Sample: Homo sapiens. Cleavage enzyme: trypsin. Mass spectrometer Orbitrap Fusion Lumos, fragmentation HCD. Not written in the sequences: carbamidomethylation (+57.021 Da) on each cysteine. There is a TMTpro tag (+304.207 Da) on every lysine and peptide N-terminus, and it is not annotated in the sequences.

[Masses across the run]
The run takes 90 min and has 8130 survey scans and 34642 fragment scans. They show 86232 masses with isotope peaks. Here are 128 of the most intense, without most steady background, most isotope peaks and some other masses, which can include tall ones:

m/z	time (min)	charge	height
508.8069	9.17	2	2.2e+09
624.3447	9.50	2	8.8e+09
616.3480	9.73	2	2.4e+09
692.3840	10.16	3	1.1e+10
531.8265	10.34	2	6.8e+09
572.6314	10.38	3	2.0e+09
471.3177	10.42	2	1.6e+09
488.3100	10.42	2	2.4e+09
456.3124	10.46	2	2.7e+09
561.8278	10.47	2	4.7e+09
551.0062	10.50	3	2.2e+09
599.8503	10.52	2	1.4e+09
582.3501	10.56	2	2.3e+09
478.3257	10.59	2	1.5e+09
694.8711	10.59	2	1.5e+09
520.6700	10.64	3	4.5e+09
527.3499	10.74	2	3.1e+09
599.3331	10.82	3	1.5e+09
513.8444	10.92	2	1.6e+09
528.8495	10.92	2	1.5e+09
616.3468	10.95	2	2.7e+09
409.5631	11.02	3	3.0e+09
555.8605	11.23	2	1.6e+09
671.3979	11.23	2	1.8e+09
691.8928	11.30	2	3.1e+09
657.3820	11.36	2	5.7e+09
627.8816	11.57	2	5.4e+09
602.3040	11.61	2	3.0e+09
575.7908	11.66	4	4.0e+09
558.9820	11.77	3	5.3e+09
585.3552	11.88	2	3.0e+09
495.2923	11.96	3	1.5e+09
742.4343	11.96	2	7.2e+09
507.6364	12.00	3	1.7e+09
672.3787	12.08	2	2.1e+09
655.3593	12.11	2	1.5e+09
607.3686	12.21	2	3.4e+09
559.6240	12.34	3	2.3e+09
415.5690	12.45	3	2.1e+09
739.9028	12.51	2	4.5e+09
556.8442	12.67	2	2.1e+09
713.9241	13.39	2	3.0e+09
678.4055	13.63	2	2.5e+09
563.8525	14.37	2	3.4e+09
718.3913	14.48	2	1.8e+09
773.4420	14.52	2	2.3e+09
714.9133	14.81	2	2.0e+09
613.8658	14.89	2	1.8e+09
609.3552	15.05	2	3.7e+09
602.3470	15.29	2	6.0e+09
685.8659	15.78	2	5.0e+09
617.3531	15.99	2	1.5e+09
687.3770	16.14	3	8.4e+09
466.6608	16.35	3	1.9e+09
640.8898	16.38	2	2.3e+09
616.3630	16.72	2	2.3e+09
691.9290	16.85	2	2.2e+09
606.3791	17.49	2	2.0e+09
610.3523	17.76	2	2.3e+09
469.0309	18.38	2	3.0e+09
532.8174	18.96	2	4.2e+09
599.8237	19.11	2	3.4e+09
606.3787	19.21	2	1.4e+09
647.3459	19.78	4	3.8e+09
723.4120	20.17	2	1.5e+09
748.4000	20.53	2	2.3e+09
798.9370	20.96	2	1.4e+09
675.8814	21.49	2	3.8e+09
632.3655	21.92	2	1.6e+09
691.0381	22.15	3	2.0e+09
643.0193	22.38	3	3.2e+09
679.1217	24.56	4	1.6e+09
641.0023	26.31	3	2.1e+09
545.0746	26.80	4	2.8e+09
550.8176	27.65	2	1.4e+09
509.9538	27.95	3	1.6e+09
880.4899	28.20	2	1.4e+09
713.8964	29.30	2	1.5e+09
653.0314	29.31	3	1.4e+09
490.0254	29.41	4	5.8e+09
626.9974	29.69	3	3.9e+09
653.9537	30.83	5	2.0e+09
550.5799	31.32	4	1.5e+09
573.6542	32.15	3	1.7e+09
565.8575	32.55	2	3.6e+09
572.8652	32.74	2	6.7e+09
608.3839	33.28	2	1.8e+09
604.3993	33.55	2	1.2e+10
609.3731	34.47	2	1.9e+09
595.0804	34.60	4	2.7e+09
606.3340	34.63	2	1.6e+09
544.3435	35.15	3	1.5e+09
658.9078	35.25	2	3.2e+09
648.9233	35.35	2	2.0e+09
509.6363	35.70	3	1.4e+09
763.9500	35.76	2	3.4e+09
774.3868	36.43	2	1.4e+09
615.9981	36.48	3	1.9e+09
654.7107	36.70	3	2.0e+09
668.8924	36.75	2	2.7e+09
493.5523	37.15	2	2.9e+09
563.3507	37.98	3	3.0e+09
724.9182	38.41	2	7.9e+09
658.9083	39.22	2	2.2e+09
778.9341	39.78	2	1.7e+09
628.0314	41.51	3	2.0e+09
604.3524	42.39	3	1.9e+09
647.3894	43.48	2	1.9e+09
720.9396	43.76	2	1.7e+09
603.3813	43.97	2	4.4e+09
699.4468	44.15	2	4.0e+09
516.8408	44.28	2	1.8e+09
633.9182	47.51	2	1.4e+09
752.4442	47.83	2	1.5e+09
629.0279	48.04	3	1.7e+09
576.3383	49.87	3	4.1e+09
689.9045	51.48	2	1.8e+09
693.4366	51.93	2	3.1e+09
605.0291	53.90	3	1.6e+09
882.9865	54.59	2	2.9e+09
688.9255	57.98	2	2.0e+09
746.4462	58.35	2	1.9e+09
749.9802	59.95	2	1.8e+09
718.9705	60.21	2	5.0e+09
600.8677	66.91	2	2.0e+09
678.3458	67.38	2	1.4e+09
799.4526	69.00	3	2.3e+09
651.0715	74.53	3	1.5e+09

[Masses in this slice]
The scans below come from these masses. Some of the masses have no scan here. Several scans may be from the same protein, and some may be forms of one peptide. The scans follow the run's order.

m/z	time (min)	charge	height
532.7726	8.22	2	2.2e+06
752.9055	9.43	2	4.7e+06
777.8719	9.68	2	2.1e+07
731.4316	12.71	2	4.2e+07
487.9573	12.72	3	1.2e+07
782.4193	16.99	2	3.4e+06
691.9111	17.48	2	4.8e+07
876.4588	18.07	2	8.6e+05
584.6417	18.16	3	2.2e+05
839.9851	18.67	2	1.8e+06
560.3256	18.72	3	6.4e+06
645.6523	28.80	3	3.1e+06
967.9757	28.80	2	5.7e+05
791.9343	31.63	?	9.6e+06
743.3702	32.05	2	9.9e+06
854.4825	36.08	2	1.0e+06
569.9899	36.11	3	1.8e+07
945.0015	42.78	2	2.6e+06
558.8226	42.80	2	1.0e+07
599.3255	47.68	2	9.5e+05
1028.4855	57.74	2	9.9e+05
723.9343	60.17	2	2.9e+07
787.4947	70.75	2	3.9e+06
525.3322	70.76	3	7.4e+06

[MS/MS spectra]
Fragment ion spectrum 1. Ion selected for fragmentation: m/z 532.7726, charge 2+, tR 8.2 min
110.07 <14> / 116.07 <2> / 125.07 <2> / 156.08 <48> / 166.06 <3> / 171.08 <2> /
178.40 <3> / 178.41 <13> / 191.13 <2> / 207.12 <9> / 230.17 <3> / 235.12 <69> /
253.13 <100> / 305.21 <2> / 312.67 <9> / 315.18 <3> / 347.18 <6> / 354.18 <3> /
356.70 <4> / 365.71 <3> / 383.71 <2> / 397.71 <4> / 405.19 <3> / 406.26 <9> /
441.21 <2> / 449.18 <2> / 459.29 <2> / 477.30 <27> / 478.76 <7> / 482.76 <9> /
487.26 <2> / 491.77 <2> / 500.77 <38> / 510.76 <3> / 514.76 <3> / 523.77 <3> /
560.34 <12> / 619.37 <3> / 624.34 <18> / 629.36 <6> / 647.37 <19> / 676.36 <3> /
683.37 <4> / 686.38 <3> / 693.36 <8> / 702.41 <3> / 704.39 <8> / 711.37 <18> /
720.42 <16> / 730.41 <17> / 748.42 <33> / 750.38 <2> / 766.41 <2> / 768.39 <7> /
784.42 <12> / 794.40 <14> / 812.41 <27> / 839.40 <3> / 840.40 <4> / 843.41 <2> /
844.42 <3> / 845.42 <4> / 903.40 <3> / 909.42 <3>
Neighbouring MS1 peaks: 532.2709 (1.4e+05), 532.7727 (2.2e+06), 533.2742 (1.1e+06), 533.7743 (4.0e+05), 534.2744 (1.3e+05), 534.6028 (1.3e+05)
Marked peaks: y1 at 156.08; y2 at 253.13; y3 at 354.18; y4 at 441.21; b1 at 406.26; b2 at 477.30; b3 at 624.34; b4 at 711.37; b5 at 812.41; y2-H2O at 235.12; b2-H2O at 459.29; b3-CH4SO at 560.34; b4-CH4SO at 647.37; b4-H2O at 693.36; b5-CH4SO at 748.42; b5-H2O at 794.40; a4 at 683.37; a5 at 784.42; precursor-CH4SO++ at 500.77; precursor-H2O++ at 523.77; immonium H at 110.07; intact tag at 305.21
Likeliest peptide: TAM[+15.9949]STPH
Certainty: very strong, 99%

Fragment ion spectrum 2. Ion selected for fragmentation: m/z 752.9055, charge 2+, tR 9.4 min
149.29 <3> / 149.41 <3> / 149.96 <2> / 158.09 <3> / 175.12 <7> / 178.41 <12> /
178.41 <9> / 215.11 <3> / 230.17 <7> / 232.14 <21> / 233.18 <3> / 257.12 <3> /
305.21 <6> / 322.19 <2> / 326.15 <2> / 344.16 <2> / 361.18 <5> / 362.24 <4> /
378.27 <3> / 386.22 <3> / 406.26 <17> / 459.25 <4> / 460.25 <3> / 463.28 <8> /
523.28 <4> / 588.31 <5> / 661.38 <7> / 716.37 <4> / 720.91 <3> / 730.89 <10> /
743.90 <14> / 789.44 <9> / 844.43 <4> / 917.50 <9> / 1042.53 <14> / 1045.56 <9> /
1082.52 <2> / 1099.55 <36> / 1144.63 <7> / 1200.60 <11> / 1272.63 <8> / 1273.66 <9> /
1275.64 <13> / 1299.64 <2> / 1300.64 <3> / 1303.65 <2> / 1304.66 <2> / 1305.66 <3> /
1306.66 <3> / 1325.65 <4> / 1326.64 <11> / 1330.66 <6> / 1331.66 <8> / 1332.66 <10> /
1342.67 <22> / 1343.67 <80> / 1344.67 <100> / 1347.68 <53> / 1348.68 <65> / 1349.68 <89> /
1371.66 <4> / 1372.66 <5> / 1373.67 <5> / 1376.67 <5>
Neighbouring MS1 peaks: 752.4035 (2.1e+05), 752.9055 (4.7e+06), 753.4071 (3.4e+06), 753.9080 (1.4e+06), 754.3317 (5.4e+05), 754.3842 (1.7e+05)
Marked peaks: y1 at 175.12; y2 at 232.14; y3 at 361.18; y4 at 460.25; y5 at 588.31; y6 at 716.37; y7 at 844.43; y9 at 1042.53; y10 at 1099.55; b1 at 406.26; b2 at 463.28; b4 at 661.38; b5 at 789.44; b6 at 917.50; b7 at 1045.56; b8 at 1144.63; b9 at 1273.66; y1-NH3 at 158.09; y2-NH3 at 215.11; y3-NH3 at 344.16; y10-NH3 at 1082.52; a1 at 378.27; precursor-H2O++ at 743.90; intact tag at 305.21
Likeliest peptide: TGPTQQQVEGR
Certainty: very strong, 99%

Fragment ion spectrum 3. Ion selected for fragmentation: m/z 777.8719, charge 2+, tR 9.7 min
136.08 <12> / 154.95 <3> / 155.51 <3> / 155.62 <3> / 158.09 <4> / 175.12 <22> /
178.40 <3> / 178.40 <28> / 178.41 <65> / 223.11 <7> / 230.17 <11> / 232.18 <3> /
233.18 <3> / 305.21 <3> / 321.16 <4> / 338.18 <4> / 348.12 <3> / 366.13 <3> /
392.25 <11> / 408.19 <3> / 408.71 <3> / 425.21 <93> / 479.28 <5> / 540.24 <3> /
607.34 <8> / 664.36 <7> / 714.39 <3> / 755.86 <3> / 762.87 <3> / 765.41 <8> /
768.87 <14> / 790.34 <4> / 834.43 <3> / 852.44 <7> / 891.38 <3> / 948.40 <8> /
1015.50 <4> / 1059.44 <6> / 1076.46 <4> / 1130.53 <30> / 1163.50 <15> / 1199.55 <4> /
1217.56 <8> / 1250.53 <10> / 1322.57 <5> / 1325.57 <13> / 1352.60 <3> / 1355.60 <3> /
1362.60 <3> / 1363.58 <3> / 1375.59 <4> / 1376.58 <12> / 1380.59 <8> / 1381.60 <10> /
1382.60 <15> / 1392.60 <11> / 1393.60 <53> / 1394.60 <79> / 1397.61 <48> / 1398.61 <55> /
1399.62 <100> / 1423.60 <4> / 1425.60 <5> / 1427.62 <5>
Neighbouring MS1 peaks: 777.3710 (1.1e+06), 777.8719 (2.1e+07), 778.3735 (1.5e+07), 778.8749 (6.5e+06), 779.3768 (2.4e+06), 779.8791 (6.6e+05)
Marked peaks: y1 at 175.12; y2 at 338.18; y3 at 425.21; y4 at 540.24; y6 at 790.34; y7 at 891.38; y8 at 948.40; y9 at 1076.46; y10 at 1163.50; b1 at 392.25; b2 at 479.28; b3 at 607.34; b4 at 664.36; b5 at 765.41; b6 at 852.44; b7 at 1015.50; b8 at 1130.53; b9 at 1217.56; y1-NH3 at 158.09; y2-NH3 at 321.16; y3-NH3 at 408.19; y9-NH3 at 1059.44; b6-H2O at 834.43; b9-H2O at 1199.55; precursor-H2O++ at 768.87; SYD-H2O internal at 348.12; SYD internal at 366.13; immonium Y at 136.08; intact tag at 305.21
Likeliest peptide: SSQGTSYDSYR
Certainty: very strong, 99%

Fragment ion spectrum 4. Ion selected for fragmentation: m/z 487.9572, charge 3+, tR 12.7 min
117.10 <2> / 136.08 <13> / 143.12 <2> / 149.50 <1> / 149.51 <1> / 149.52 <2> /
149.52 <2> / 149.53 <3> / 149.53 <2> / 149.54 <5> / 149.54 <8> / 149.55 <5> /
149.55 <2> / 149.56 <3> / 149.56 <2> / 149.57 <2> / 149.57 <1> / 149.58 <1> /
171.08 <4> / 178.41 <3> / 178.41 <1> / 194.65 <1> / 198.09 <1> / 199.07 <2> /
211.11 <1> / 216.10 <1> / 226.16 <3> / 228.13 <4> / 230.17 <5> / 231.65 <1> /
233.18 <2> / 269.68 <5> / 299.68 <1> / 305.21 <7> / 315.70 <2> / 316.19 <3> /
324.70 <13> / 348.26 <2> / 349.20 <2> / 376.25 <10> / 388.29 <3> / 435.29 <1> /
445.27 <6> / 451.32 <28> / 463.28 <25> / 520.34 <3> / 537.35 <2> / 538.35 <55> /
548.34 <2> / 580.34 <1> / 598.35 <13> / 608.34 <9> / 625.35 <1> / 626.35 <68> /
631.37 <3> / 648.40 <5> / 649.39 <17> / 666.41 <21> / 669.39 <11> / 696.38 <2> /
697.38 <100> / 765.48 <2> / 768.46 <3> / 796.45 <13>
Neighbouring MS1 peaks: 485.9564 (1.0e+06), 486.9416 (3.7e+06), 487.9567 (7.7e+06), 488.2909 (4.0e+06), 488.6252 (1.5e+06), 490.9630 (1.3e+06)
Marked peaks: y1 at 451.32; y1++ at 226.16; y2 at 538.35; y2++ at 269.68; y3 at 666.41; y4 at 765.48; b1 at 376.25; b2 at 463.28; b3 at 626.35; b4 at 697.38; b5 at 796.45; y2-H2O at 520.34; y3-H2O at 648.40; y3-NH3 at 649.39; y3-H2O++ at 324.70; b2-H2O at 445.27; b3-H2O at 608.34; a1 at 348.26; a2 at 435.29; a3 at 598.35; a4 at 669.39; a5 at 768.46; QS-H2O internal at 198.09; QS internal at 216.10; VQ internal at 228.13; immonium Y at 136.08; intact tag at 305.21
Likeliest peptide: ASYAVQSK
Certainty: very strong, 99%

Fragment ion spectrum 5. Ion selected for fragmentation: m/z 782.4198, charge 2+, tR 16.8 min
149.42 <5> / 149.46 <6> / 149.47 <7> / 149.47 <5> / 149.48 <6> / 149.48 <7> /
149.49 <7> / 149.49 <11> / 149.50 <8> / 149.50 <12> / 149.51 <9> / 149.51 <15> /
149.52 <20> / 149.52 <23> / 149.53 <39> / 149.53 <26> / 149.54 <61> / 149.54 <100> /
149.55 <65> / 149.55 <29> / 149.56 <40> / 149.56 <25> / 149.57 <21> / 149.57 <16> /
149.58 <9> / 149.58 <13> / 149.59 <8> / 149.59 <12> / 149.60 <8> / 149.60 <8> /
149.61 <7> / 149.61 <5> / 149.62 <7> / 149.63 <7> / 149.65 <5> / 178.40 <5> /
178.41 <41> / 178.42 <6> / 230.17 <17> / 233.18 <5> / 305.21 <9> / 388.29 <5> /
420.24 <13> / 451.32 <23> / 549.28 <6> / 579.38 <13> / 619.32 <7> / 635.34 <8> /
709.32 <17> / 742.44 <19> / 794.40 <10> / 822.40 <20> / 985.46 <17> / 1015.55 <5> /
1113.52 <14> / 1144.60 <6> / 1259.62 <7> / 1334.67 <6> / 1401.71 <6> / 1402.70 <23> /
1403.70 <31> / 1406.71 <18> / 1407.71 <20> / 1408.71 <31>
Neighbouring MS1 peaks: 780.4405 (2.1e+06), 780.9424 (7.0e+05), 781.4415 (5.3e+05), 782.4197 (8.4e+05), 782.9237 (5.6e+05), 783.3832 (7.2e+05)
Marked peaks: y1 at 451.32; y2 at 579.38; y3 at 742.44; y5 at 1015.55; y6 at 1144.60; b1 at 420.24; b2 at 549.28; b3 at 709.32; b4 at 822.40; b5 at 985.46; b6 at 1113.52; a4 at 794.40; intact tag at 305.21
Likeliest peptide: DECIYQK
Certainty: strong, 90%

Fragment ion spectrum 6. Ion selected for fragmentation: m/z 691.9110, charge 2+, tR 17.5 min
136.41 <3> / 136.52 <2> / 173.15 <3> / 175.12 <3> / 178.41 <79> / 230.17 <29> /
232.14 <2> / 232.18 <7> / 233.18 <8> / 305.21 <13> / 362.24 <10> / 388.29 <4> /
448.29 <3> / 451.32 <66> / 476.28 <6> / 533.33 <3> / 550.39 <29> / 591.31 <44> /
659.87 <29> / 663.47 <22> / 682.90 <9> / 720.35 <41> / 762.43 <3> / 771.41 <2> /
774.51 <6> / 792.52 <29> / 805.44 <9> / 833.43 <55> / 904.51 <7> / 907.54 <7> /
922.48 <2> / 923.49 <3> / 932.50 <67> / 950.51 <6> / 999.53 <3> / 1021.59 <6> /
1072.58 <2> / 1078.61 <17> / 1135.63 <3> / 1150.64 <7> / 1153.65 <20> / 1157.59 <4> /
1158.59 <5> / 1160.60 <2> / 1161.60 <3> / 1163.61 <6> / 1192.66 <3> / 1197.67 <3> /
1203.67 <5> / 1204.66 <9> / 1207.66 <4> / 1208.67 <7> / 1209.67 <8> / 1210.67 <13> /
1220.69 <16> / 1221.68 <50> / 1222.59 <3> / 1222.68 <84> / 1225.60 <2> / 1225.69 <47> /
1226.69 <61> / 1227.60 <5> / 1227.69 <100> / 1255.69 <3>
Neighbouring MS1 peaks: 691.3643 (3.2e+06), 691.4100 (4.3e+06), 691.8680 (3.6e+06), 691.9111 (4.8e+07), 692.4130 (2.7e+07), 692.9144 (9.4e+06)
Marked peaks: y1 at 451.32; y2 at 550.39; y3 at 663.47; y4 at 792.52; y5 at 907.54; y6 at 1021.59; b1 at 362.24; b2 at 476.28; b3 at 591.31; b4 at 720.35; b5 at 833.43; b6 at 932.50; y4-H2O at 774.51; a2 at 448.29; a5 at 805.44; a6 at 904.51; precursor-H2O++ at 682.90; intact tag at 305.21
Likeliest peptide: GNDELVK
Certainty: very strong, 99%

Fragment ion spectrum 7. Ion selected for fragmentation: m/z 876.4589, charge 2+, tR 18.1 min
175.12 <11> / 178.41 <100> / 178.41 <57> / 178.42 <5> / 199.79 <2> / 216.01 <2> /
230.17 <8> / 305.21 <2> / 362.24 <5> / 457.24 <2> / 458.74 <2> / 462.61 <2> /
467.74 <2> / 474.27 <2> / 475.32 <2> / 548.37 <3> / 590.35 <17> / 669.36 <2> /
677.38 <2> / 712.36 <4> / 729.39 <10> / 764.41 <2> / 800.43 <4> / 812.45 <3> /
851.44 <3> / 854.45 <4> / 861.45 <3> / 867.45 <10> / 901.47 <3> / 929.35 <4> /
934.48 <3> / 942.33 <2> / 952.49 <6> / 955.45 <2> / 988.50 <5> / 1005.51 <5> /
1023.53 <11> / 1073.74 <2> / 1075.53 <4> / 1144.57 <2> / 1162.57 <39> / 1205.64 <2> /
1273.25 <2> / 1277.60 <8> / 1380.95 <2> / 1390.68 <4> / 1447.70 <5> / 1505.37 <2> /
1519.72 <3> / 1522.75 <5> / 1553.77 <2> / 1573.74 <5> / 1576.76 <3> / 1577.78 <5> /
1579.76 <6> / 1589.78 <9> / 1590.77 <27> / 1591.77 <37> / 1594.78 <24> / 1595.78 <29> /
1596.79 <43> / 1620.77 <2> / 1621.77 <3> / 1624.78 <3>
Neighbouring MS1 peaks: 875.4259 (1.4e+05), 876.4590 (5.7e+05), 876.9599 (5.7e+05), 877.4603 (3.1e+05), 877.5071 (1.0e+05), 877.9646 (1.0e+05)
Marked peaks: y1 at 175.12; y4 at 474.27; y7 at 729.39; y8 at 800.43; y9 at 901.47; y10 at 988.50; y11 at 1075.53; y12 at 1162.57; y13 at 1277.60; y14 at 1390.68; b1 at 362.24; b2 at 475.32; b3 at 590.35; b4 at 677.38; b5 at 764.41; b6 at 851.44; b7 at 952.49; b8 at 1023.53; y4-NH3 at 457.24; y7-NH3 at 712.36; y12-H2O at 1144.57; b7-H2O at 934.48; b8-H2O at 1005.51; precursor-H2O++ at 867.45; intact tag at 305.21
Likeliest peptide: GLDSSSTAPSALGER
Certainty: very strong, 99%

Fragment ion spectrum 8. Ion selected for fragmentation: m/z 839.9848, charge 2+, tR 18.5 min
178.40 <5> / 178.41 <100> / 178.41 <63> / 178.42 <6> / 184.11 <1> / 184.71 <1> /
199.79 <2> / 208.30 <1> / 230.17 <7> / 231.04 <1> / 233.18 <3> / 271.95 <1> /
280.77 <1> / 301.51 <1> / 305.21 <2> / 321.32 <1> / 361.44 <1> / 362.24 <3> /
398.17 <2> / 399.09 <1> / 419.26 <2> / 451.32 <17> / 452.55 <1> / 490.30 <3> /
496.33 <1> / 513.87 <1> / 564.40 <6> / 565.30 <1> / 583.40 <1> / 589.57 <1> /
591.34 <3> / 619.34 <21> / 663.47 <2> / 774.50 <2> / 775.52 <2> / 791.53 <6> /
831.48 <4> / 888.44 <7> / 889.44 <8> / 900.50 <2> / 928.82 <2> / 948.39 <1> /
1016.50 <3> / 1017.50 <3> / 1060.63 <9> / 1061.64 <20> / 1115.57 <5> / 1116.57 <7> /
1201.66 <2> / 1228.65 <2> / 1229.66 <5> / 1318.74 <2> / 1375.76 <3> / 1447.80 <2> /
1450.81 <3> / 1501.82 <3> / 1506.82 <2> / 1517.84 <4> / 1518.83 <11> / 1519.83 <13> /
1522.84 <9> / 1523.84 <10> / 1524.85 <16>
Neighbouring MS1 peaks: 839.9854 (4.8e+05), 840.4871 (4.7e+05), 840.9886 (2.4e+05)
Marked peaks: y1 at 451.32; y2 at 564.40; y3 at 663.47; y4 at 791.53; y7 at 1060.63; b1 at 362.24; b2 at 419.26; b3 at 490.30; b4 at 619.34; b7 at 888.44; b8 at 1016.50; b9 at 1115.57; b10 at 1228.65; y4-NH3 at 774.50; a4 at 591.34; PGDQ internal at 398.17; intact tag at 305.21; b7 iso1 at 889.44; b8 iso1 at 1017.50
Likeliest peptide: GGAEPGDQVIK
Certainty: very strong, 99%

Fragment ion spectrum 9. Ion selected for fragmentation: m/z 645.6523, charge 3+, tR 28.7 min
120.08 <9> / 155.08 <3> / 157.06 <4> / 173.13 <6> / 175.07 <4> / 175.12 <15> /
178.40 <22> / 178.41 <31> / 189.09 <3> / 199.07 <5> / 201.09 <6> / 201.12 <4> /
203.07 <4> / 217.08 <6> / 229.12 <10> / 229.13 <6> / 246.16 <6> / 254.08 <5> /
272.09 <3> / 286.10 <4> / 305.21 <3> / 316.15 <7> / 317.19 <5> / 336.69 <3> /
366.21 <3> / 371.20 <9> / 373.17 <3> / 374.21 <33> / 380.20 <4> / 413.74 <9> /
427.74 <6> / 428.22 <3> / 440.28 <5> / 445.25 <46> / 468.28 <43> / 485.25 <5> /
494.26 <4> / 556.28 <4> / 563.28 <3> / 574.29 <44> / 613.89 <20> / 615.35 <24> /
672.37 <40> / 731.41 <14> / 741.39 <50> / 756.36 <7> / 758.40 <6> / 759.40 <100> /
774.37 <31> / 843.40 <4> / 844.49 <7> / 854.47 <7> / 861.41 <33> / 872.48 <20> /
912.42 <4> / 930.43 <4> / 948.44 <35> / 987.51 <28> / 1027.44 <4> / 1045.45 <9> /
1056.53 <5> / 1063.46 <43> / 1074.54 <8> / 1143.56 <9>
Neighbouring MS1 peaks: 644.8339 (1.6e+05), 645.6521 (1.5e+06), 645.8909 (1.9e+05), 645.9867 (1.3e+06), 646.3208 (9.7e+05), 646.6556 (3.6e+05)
Marked peaks: y1 at 175.12; y2 at 246.16; y3 at 317.19; y4 at 374.21; y5 at 445.25; y6 at 574.29; y8 at 774.37; y9 at 861.41; y10 at 948.44; y11 at 1063.46; b1 at 468.28; b2 at 615.35; b3 at 672.37; b4 at 759.40; b5 at 872.48; b6 at 987.51; b7 at 1074.54; y2-NH3 at 229.13; y5-NH3 at 428.22; y6-H2O at 556.28; y8-H2O at 756.36; y9-H2O at 843.40; y10-H2O at 930.43; y11-H2O at 1045.45; b4-H2O at 741.39; b5-H2O at 854.47; b7-H2O at 1056.53; b8-H2O at 1143.56; a1 at 440.28; a4 at 731.41; a5 at 844.49; SS-H2O internal at 157.06; SI-CO internal at 173.13; SS internal at 175.07; SE-CO internal at 189.09; SE-H2O internal at 199.07; EA internal at 201.09; SI internal at 201.12; DS internal at 203.07; SE internal at 217.08; ID internal at 229.12; SID internal at 316.15; GSID internal at 373.17; immonium F at 120.08; intact tag at 305.21
Likeliest peptide: YFGSIDSSEAEAGAAR
Certainty: very strong, 99%

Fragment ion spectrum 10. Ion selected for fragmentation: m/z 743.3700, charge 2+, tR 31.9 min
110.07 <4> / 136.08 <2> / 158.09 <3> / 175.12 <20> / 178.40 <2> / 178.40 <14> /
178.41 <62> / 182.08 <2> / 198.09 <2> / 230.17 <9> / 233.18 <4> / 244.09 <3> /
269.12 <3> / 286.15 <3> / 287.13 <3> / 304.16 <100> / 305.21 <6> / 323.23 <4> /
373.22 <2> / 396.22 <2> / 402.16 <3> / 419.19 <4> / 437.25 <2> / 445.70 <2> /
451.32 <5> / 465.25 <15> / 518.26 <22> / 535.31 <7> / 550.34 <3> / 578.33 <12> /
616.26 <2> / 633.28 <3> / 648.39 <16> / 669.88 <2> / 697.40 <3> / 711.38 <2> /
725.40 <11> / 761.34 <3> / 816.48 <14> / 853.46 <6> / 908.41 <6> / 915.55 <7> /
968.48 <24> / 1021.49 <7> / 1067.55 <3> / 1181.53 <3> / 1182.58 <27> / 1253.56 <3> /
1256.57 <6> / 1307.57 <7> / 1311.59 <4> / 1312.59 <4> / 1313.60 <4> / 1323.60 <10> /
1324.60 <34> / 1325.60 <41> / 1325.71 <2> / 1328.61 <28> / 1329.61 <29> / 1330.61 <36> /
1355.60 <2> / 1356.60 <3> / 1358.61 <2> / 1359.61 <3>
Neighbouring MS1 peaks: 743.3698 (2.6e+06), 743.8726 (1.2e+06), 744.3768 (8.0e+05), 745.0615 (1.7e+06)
Marked peaks: y1 at 175.12; y2 at 304.16; y3 at 419.19; y4 at 518.26; y5 at 633.28; y6 at 761.34; y7 at 908.41; y8 at 1021.49; b1 at 465.25; b2 at 578.33; b3 at 725.40; b4 at 853.46; b5 at 968.48; b6 at 1067.55; b7 at 1182.58; y1-NH3 at 158.09; y2-H2O at 286.15; y2-NH3 at 287.13; y3-NH3 at 402.16; y5-NH3 at 616.26; y7-H2O++ at 445.70; a1 at 437.25; a2 at 550.34; a3 at 697.40; QD internal at 244.09; intact tag at 305.21
Likeliest peptide: CLFQDVDER
Certainty: very strong, 99%

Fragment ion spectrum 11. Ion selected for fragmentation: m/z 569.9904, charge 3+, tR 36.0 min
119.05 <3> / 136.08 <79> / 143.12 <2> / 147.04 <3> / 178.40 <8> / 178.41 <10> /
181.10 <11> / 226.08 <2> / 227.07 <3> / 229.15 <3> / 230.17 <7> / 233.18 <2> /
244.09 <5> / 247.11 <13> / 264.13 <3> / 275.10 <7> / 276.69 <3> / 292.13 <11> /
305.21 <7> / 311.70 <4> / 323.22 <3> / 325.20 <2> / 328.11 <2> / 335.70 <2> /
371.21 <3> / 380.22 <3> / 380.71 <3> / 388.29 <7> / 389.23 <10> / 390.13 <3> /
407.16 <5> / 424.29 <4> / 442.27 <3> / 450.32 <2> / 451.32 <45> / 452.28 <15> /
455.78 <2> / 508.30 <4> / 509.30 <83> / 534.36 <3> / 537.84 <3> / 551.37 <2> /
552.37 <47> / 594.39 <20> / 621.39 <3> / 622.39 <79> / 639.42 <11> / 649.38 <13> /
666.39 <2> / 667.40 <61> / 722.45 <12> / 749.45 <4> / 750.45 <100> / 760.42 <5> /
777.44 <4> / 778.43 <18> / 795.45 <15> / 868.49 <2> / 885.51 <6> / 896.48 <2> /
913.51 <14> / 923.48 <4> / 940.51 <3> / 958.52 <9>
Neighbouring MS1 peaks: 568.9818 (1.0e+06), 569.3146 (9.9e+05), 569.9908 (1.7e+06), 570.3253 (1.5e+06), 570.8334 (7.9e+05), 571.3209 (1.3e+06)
Marked peaks: y1 at 451.32; y2 at 552.37; y2++ at 276.69; y3 at 667.40; y4 at 795.45; y5 at 958.52; b1 at 452.28; b2 at 509.30; b3 at 622.39; b4 at 750.45; b5 at 913.51; y2-H2O at 534.36; y3-H2O at 649.38; y3-H2O++ at 325.20; y4-H2O at 777.44; y4-NH3 at 778.43; y4-H2O++ at 389.23; y5-H2O at 940.51; b5-NH3 at 896.48; a1 at 424.29; a3 at 594.39; a4 at 722.45; a5 at 885.51; QD internal at 244.09; QY-CO internal at 264.13; QY internal at 292.13; YQD internal at 407.16; immonium Y at 136.08; intact tag at 305.21
Likeliest peptide: FGLQYQDTK
Certainty: very strong, 99%

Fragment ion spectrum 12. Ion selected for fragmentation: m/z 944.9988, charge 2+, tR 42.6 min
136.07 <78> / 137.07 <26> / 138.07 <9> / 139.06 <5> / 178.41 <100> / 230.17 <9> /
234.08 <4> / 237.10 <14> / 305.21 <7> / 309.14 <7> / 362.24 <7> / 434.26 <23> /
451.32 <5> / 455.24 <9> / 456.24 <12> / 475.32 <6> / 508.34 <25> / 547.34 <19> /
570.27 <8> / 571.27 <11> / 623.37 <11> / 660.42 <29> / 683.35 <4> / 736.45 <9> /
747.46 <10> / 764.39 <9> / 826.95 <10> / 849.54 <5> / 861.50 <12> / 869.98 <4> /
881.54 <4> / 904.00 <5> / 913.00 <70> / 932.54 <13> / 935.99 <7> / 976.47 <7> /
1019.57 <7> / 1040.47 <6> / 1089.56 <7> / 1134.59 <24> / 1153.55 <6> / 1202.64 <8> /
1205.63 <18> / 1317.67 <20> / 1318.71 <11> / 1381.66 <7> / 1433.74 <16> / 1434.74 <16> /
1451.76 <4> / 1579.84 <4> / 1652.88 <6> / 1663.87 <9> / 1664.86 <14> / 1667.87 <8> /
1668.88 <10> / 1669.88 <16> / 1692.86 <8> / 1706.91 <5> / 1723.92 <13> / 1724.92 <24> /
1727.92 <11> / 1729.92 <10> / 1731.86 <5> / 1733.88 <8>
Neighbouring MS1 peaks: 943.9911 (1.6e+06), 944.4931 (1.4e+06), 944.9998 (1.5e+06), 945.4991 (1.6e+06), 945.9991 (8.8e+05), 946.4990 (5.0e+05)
Marked peaks: y1 at 451.32; y2 at 508.34; y3 at 623.37; y4 at 736.45; y5 at 849.54; b1 at 362.24; b2 at 475.32; b4 at 764.39; b6 at 1040.47; b7 at 1153.55; b9 at 1381.66; b6-CH4SO at 976.47; b7-CH4SO at 1089.56; b8-CH4SO at 1202.64; b9-CH4SO at 1317.67; precursor-CH4SO++ at 913.00; precursor-H2O++ at 935.99; intact tag at 305.21
Likeliest peptide: GICEM[+15.9949]ELLDGK
Certainty: strong, 85%

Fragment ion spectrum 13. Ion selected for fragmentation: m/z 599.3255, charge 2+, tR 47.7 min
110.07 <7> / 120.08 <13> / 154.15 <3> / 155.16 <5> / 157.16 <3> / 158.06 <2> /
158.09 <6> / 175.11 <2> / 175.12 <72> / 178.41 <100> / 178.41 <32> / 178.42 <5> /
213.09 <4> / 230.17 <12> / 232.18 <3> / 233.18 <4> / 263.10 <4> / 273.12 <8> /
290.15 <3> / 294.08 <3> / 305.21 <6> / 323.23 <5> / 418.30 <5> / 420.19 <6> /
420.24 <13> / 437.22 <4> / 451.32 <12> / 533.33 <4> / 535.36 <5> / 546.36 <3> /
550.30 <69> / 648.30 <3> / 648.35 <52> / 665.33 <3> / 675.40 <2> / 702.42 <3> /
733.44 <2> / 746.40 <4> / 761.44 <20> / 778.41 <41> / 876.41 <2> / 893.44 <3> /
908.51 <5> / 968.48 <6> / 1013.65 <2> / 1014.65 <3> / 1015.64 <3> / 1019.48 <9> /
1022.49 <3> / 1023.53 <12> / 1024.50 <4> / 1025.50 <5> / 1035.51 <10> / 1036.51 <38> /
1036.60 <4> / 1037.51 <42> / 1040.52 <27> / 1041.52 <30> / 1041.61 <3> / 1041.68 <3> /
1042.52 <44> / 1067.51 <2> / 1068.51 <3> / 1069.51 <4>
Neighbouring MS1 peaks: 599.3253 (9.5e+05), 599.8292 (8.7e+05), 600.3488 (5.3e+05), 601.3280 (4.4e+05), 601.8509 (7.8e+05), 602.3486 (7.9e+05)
Marked peaks: y1 at 175.12; y2 at 290.15; y3 at 437.22; y4 at 550.30; y5 at 665.33; y6 at 778.41; b1 at 420.24; b2 at 533.33; b3 at 648.35; b4 at 761.44; b5 at 908.51; b6 at 1023.53; y1-NH3 at 158.09; y2-NH3 at 273.12; y3-NH3 at 420.19; y5-NH3 at 648.30; a4 at 733.44; FD internal at 263.10; immonium F at 120.08; intact tag at 305.21
Likeliest peptide: DLDIFDR
Certainty: very strong, 99%

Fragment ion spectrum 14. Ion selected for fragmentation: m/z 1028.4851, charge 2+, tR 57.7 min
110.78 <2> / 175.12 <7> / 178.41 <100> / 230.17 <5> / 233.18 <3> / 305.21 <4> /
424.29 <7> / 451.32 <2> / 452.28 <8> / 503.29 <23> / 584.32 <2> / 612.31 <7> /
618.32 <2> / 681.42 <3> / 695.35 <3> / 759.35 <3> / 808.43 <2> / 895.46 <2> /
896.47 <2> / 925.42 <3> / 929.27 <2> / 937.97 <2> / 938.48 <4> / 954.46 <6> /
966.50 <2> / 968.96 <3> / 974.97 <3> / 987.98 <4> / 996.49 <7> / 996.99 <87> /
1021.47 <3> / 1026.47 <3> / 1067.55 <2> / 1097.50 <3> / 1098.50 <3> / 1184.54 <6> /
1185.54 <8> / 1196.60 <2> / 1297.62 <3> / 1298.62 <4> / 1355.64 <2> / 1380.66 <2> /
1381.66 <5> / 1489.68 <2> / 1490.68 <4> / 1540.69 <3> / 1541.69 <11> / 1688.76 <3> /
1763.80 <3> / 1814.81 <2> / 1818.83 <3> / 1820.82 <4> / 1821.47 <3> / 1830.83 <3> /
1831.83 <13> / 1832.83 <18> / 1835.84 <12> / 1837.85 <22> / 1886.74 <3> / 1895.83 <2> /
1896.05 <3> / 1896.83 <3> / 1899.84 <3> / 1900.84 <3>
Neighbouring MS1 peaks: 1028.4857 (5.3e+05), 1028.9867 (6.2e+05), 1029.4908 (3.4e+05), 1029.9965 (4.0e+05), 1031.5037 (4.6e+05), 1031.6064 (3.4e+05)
Marked peaks: y1 at 175.12; y4 at 503.29; y5 at 618.32; y7 at 925.42; y8 at 1026.47; y9 at 1097.50; y10 at 1184.54; y11 at 1297.62; b1 at 452.28; b2 at 612.31; b3 at 759.35; y12-CH4SO at 1380.66; y13-CH4SO at 1540.69; b3-CH4SO at 695.35; b4-CH4SO at 808.43; b5-CH4SO at 895.46; b6-CH4SO at 966.50; b7-CH4SO at 1067.55; b10-CH4SO at 1489.68; a1 at 424.29; a2 at 584.32; precursor-CH4SO++ at 996.49; intact tag at 305.21; b5-CH4SO iso1 at 896.47; y9 iso1 at 1098.50; y10 iso1 at 1185.54; y11 iso1 at 1298.62
Likeliest peptide: FCM[+15.9949]ISATFCDSQLR
Certainty: very strong, 99%

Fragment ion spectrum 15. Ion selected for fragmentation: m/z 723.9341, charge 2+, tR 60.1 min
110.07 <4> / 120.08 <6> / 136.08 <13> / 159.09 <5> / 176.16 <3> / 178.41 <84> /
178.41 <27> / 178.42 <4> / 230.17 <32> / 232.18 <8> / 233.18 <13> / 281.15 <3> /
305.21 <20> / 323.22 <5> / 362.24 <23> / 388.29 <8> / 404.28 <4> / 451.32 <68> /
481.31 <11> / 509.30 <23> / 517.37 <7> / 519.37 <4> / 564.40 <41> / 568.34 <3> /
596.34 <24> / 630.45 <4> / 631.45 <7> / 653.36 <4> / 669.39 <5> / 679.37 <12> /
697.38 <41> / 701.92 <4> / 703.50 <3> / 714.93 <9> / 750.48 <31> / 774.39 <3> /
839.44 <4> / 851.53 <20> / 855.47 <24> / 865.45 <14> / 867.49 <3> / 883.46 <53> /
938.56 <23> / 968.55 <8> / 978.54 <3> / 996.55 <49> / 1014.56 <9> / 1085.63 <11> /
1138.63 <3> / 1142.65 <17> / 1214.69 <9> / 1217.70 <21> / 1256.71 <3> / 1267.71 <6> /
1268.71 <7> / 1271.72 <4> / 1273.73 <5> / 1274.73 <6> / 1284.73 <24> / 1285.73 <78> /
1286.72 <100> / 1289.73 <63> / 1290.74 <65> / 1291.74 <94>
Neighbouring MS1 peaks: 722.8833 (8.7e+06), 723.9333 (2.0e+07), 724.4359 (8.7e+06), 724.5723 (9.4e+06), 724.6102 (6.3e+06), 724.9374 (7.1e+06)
Marked peaks: y1 at 451.32; y2 at 564.40; y3 at 750.48; y4 at 851.53; y5 at 938.56; y6 at 1085.63; b1 at 362.24; b2 at 509.30; b3 at 596.34; b4 at 697.38; b5 at 883.46; b6 at 996.55; b4-H2O at 679.37; b5-H2O at 865.45; b6-H2O at 978.54; a2 at 481.31; a3 at 568.34; a4 at 669.39; a5 at 855.47; a6 at 968.55; precursor-H2O++ at 714.93; immonium F at 120.08; immonium W at 159.09; intact tag at 305.21
Likeliest peptide: GFSTWLK
Certainty: very strong, 99%

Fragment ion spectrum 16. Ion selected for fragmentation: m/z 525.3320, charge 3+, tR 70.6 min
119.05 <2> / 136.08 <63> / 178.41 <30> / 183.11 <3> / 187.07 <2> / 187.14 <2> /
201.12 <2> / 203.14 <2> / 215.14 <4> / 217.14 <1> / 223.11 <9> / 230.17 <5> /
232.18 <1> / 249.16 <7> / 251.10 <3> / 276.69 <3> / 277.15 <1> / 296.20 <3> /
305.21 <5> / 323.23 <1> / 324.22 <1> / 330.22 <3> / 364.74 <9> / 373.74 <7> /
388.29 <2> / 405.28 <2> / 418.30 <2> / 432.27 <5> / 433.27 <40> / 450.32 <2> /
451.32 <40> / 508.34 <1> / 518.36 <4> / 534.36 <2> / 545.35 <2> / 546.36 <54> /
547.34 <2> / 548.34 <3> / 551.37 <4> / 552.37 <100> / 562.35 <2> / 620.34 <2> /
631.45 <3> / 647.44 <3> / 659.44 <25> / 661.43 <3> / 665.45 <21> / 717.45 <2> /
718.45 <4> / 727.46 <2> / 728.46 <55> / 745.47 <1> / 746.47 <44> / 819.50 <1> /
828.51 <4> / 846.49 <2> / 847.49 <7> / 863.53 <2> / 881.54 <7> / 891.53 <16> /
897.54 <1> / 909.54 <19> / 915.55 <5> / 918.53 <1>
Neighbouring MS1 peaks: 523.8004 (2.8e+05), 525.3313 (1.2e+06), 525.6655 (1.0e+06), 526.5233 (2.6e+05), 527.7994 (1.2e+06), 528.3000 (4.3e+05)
Marked peaks: y1 at 451.32; y2 at 552.37; y2++ at 276.69; y3 at 665.45; y4 at 828.51; y5 at 915.55; b1 at 433.27; b2 at 546.36; b3 at 659.44; b4 at 746.47; b5 at 909.54; y2-H2O at 534.36; y3-H2O at 647.44; y3-H2O++ at 324.22; y5-H2O at 897.54; y7-H2O++ at 562.35; b4-H2O at 728.46; b5-H2O at 891.53; a1 at 405.28; a2 at 518.36; a3 at 631.45; a5 at 881.54; LS-H2O internal at 183.11; IT-CO internal at 187.14; LS internal at 201.12; IT internal at 215.14; SY-CO internal at 223.11; YI-CO internal at 249.16; SY internal at 251.10; YI internal at 277.15; immonium Y at 136.08; intact tag at 305.21
Likeliest peptide: QLLSYITK
Certainty: very strong, 99%

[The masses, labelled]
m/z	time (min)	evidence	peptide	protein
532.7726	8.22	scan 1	TAM[+15.9949]STPH	MSN
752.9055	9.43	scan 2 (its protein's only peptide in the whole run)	TGPTQQQVEGR	MCRIP2 (rests on one peptide)
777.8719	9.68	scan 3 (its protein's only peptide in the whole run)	SSQGTSYDSYR	GEMIN4 (rests on one peptide)
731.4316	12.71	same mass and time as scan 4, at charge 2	ASYAVQSK	MSN
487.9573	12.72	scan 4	ASYAVQSK	MSN
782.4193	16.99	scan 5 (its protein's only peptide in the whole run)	DECIYQK	LRATD2 (rests on one peptide)
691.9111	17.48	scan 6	GNDELVK	NCAPD2
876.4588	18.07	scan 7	GLDSSSTAPSALGER	PER1
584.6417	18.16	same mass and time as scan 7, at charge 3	GLDSSSTAPSALGER	PER1
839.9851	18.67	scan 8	GGAEPGDQVIK	PER1
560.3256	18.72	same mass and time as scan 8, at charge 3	GGAEPGDQVIK	PER1
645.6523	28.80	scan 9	YFGSIDSSEAEAGAAR	PER1
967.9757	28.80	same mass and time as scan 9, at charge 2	YFGSIDSSEAEAGAAR	PER1
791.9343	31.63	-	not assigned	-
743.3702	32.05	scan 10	CLFQDVDER	PER1 (or a close relative)
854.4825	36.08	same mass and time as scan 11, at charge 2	FGLQYQDTK	MSN
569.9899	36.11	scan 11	FGLQYQDTK	MSN
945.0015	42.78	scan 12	GICEM[+15.9949]ELLDGK	NCAPD2
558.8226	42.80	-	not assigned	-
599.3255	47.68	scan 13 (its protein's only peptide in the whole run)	DLDIFDR	MLEC (rests on one peptide)
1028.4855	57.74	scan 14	FCM[+15.9949]ISATFCDSQLR	NCAPD2
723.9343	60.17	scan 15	GFSTWLK	MSN
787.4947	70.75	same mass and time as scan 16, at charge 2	QLLSYITK	NCAPD2
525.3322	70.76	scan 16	QLLSYITK	NCAPD2

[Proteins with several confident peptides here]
- Scans 1, 4, 11 and 15: 4 peptides of Moesin (MSN, P26038). These scans cover residues 45-60, 126-133 and 465-471 of its 577 residues.
- Scans 6, 12, 14 and 16: 4 peptides of Condensin complex subunit 1 (NCAPD2, Q15021). These scans cover residues 610-616, 998-1008, 1044-1057 and 1192-1199 of its 1401 residues.
- Scans 7, 8, 9 and 10: 4 peptides of Period circadian protein homolog 1 (PER1, O15534). These scans cover residues 368-376, 806-820 and 1097-1123 of its 1290 residues. 1 of the peptides could also come from a close relative.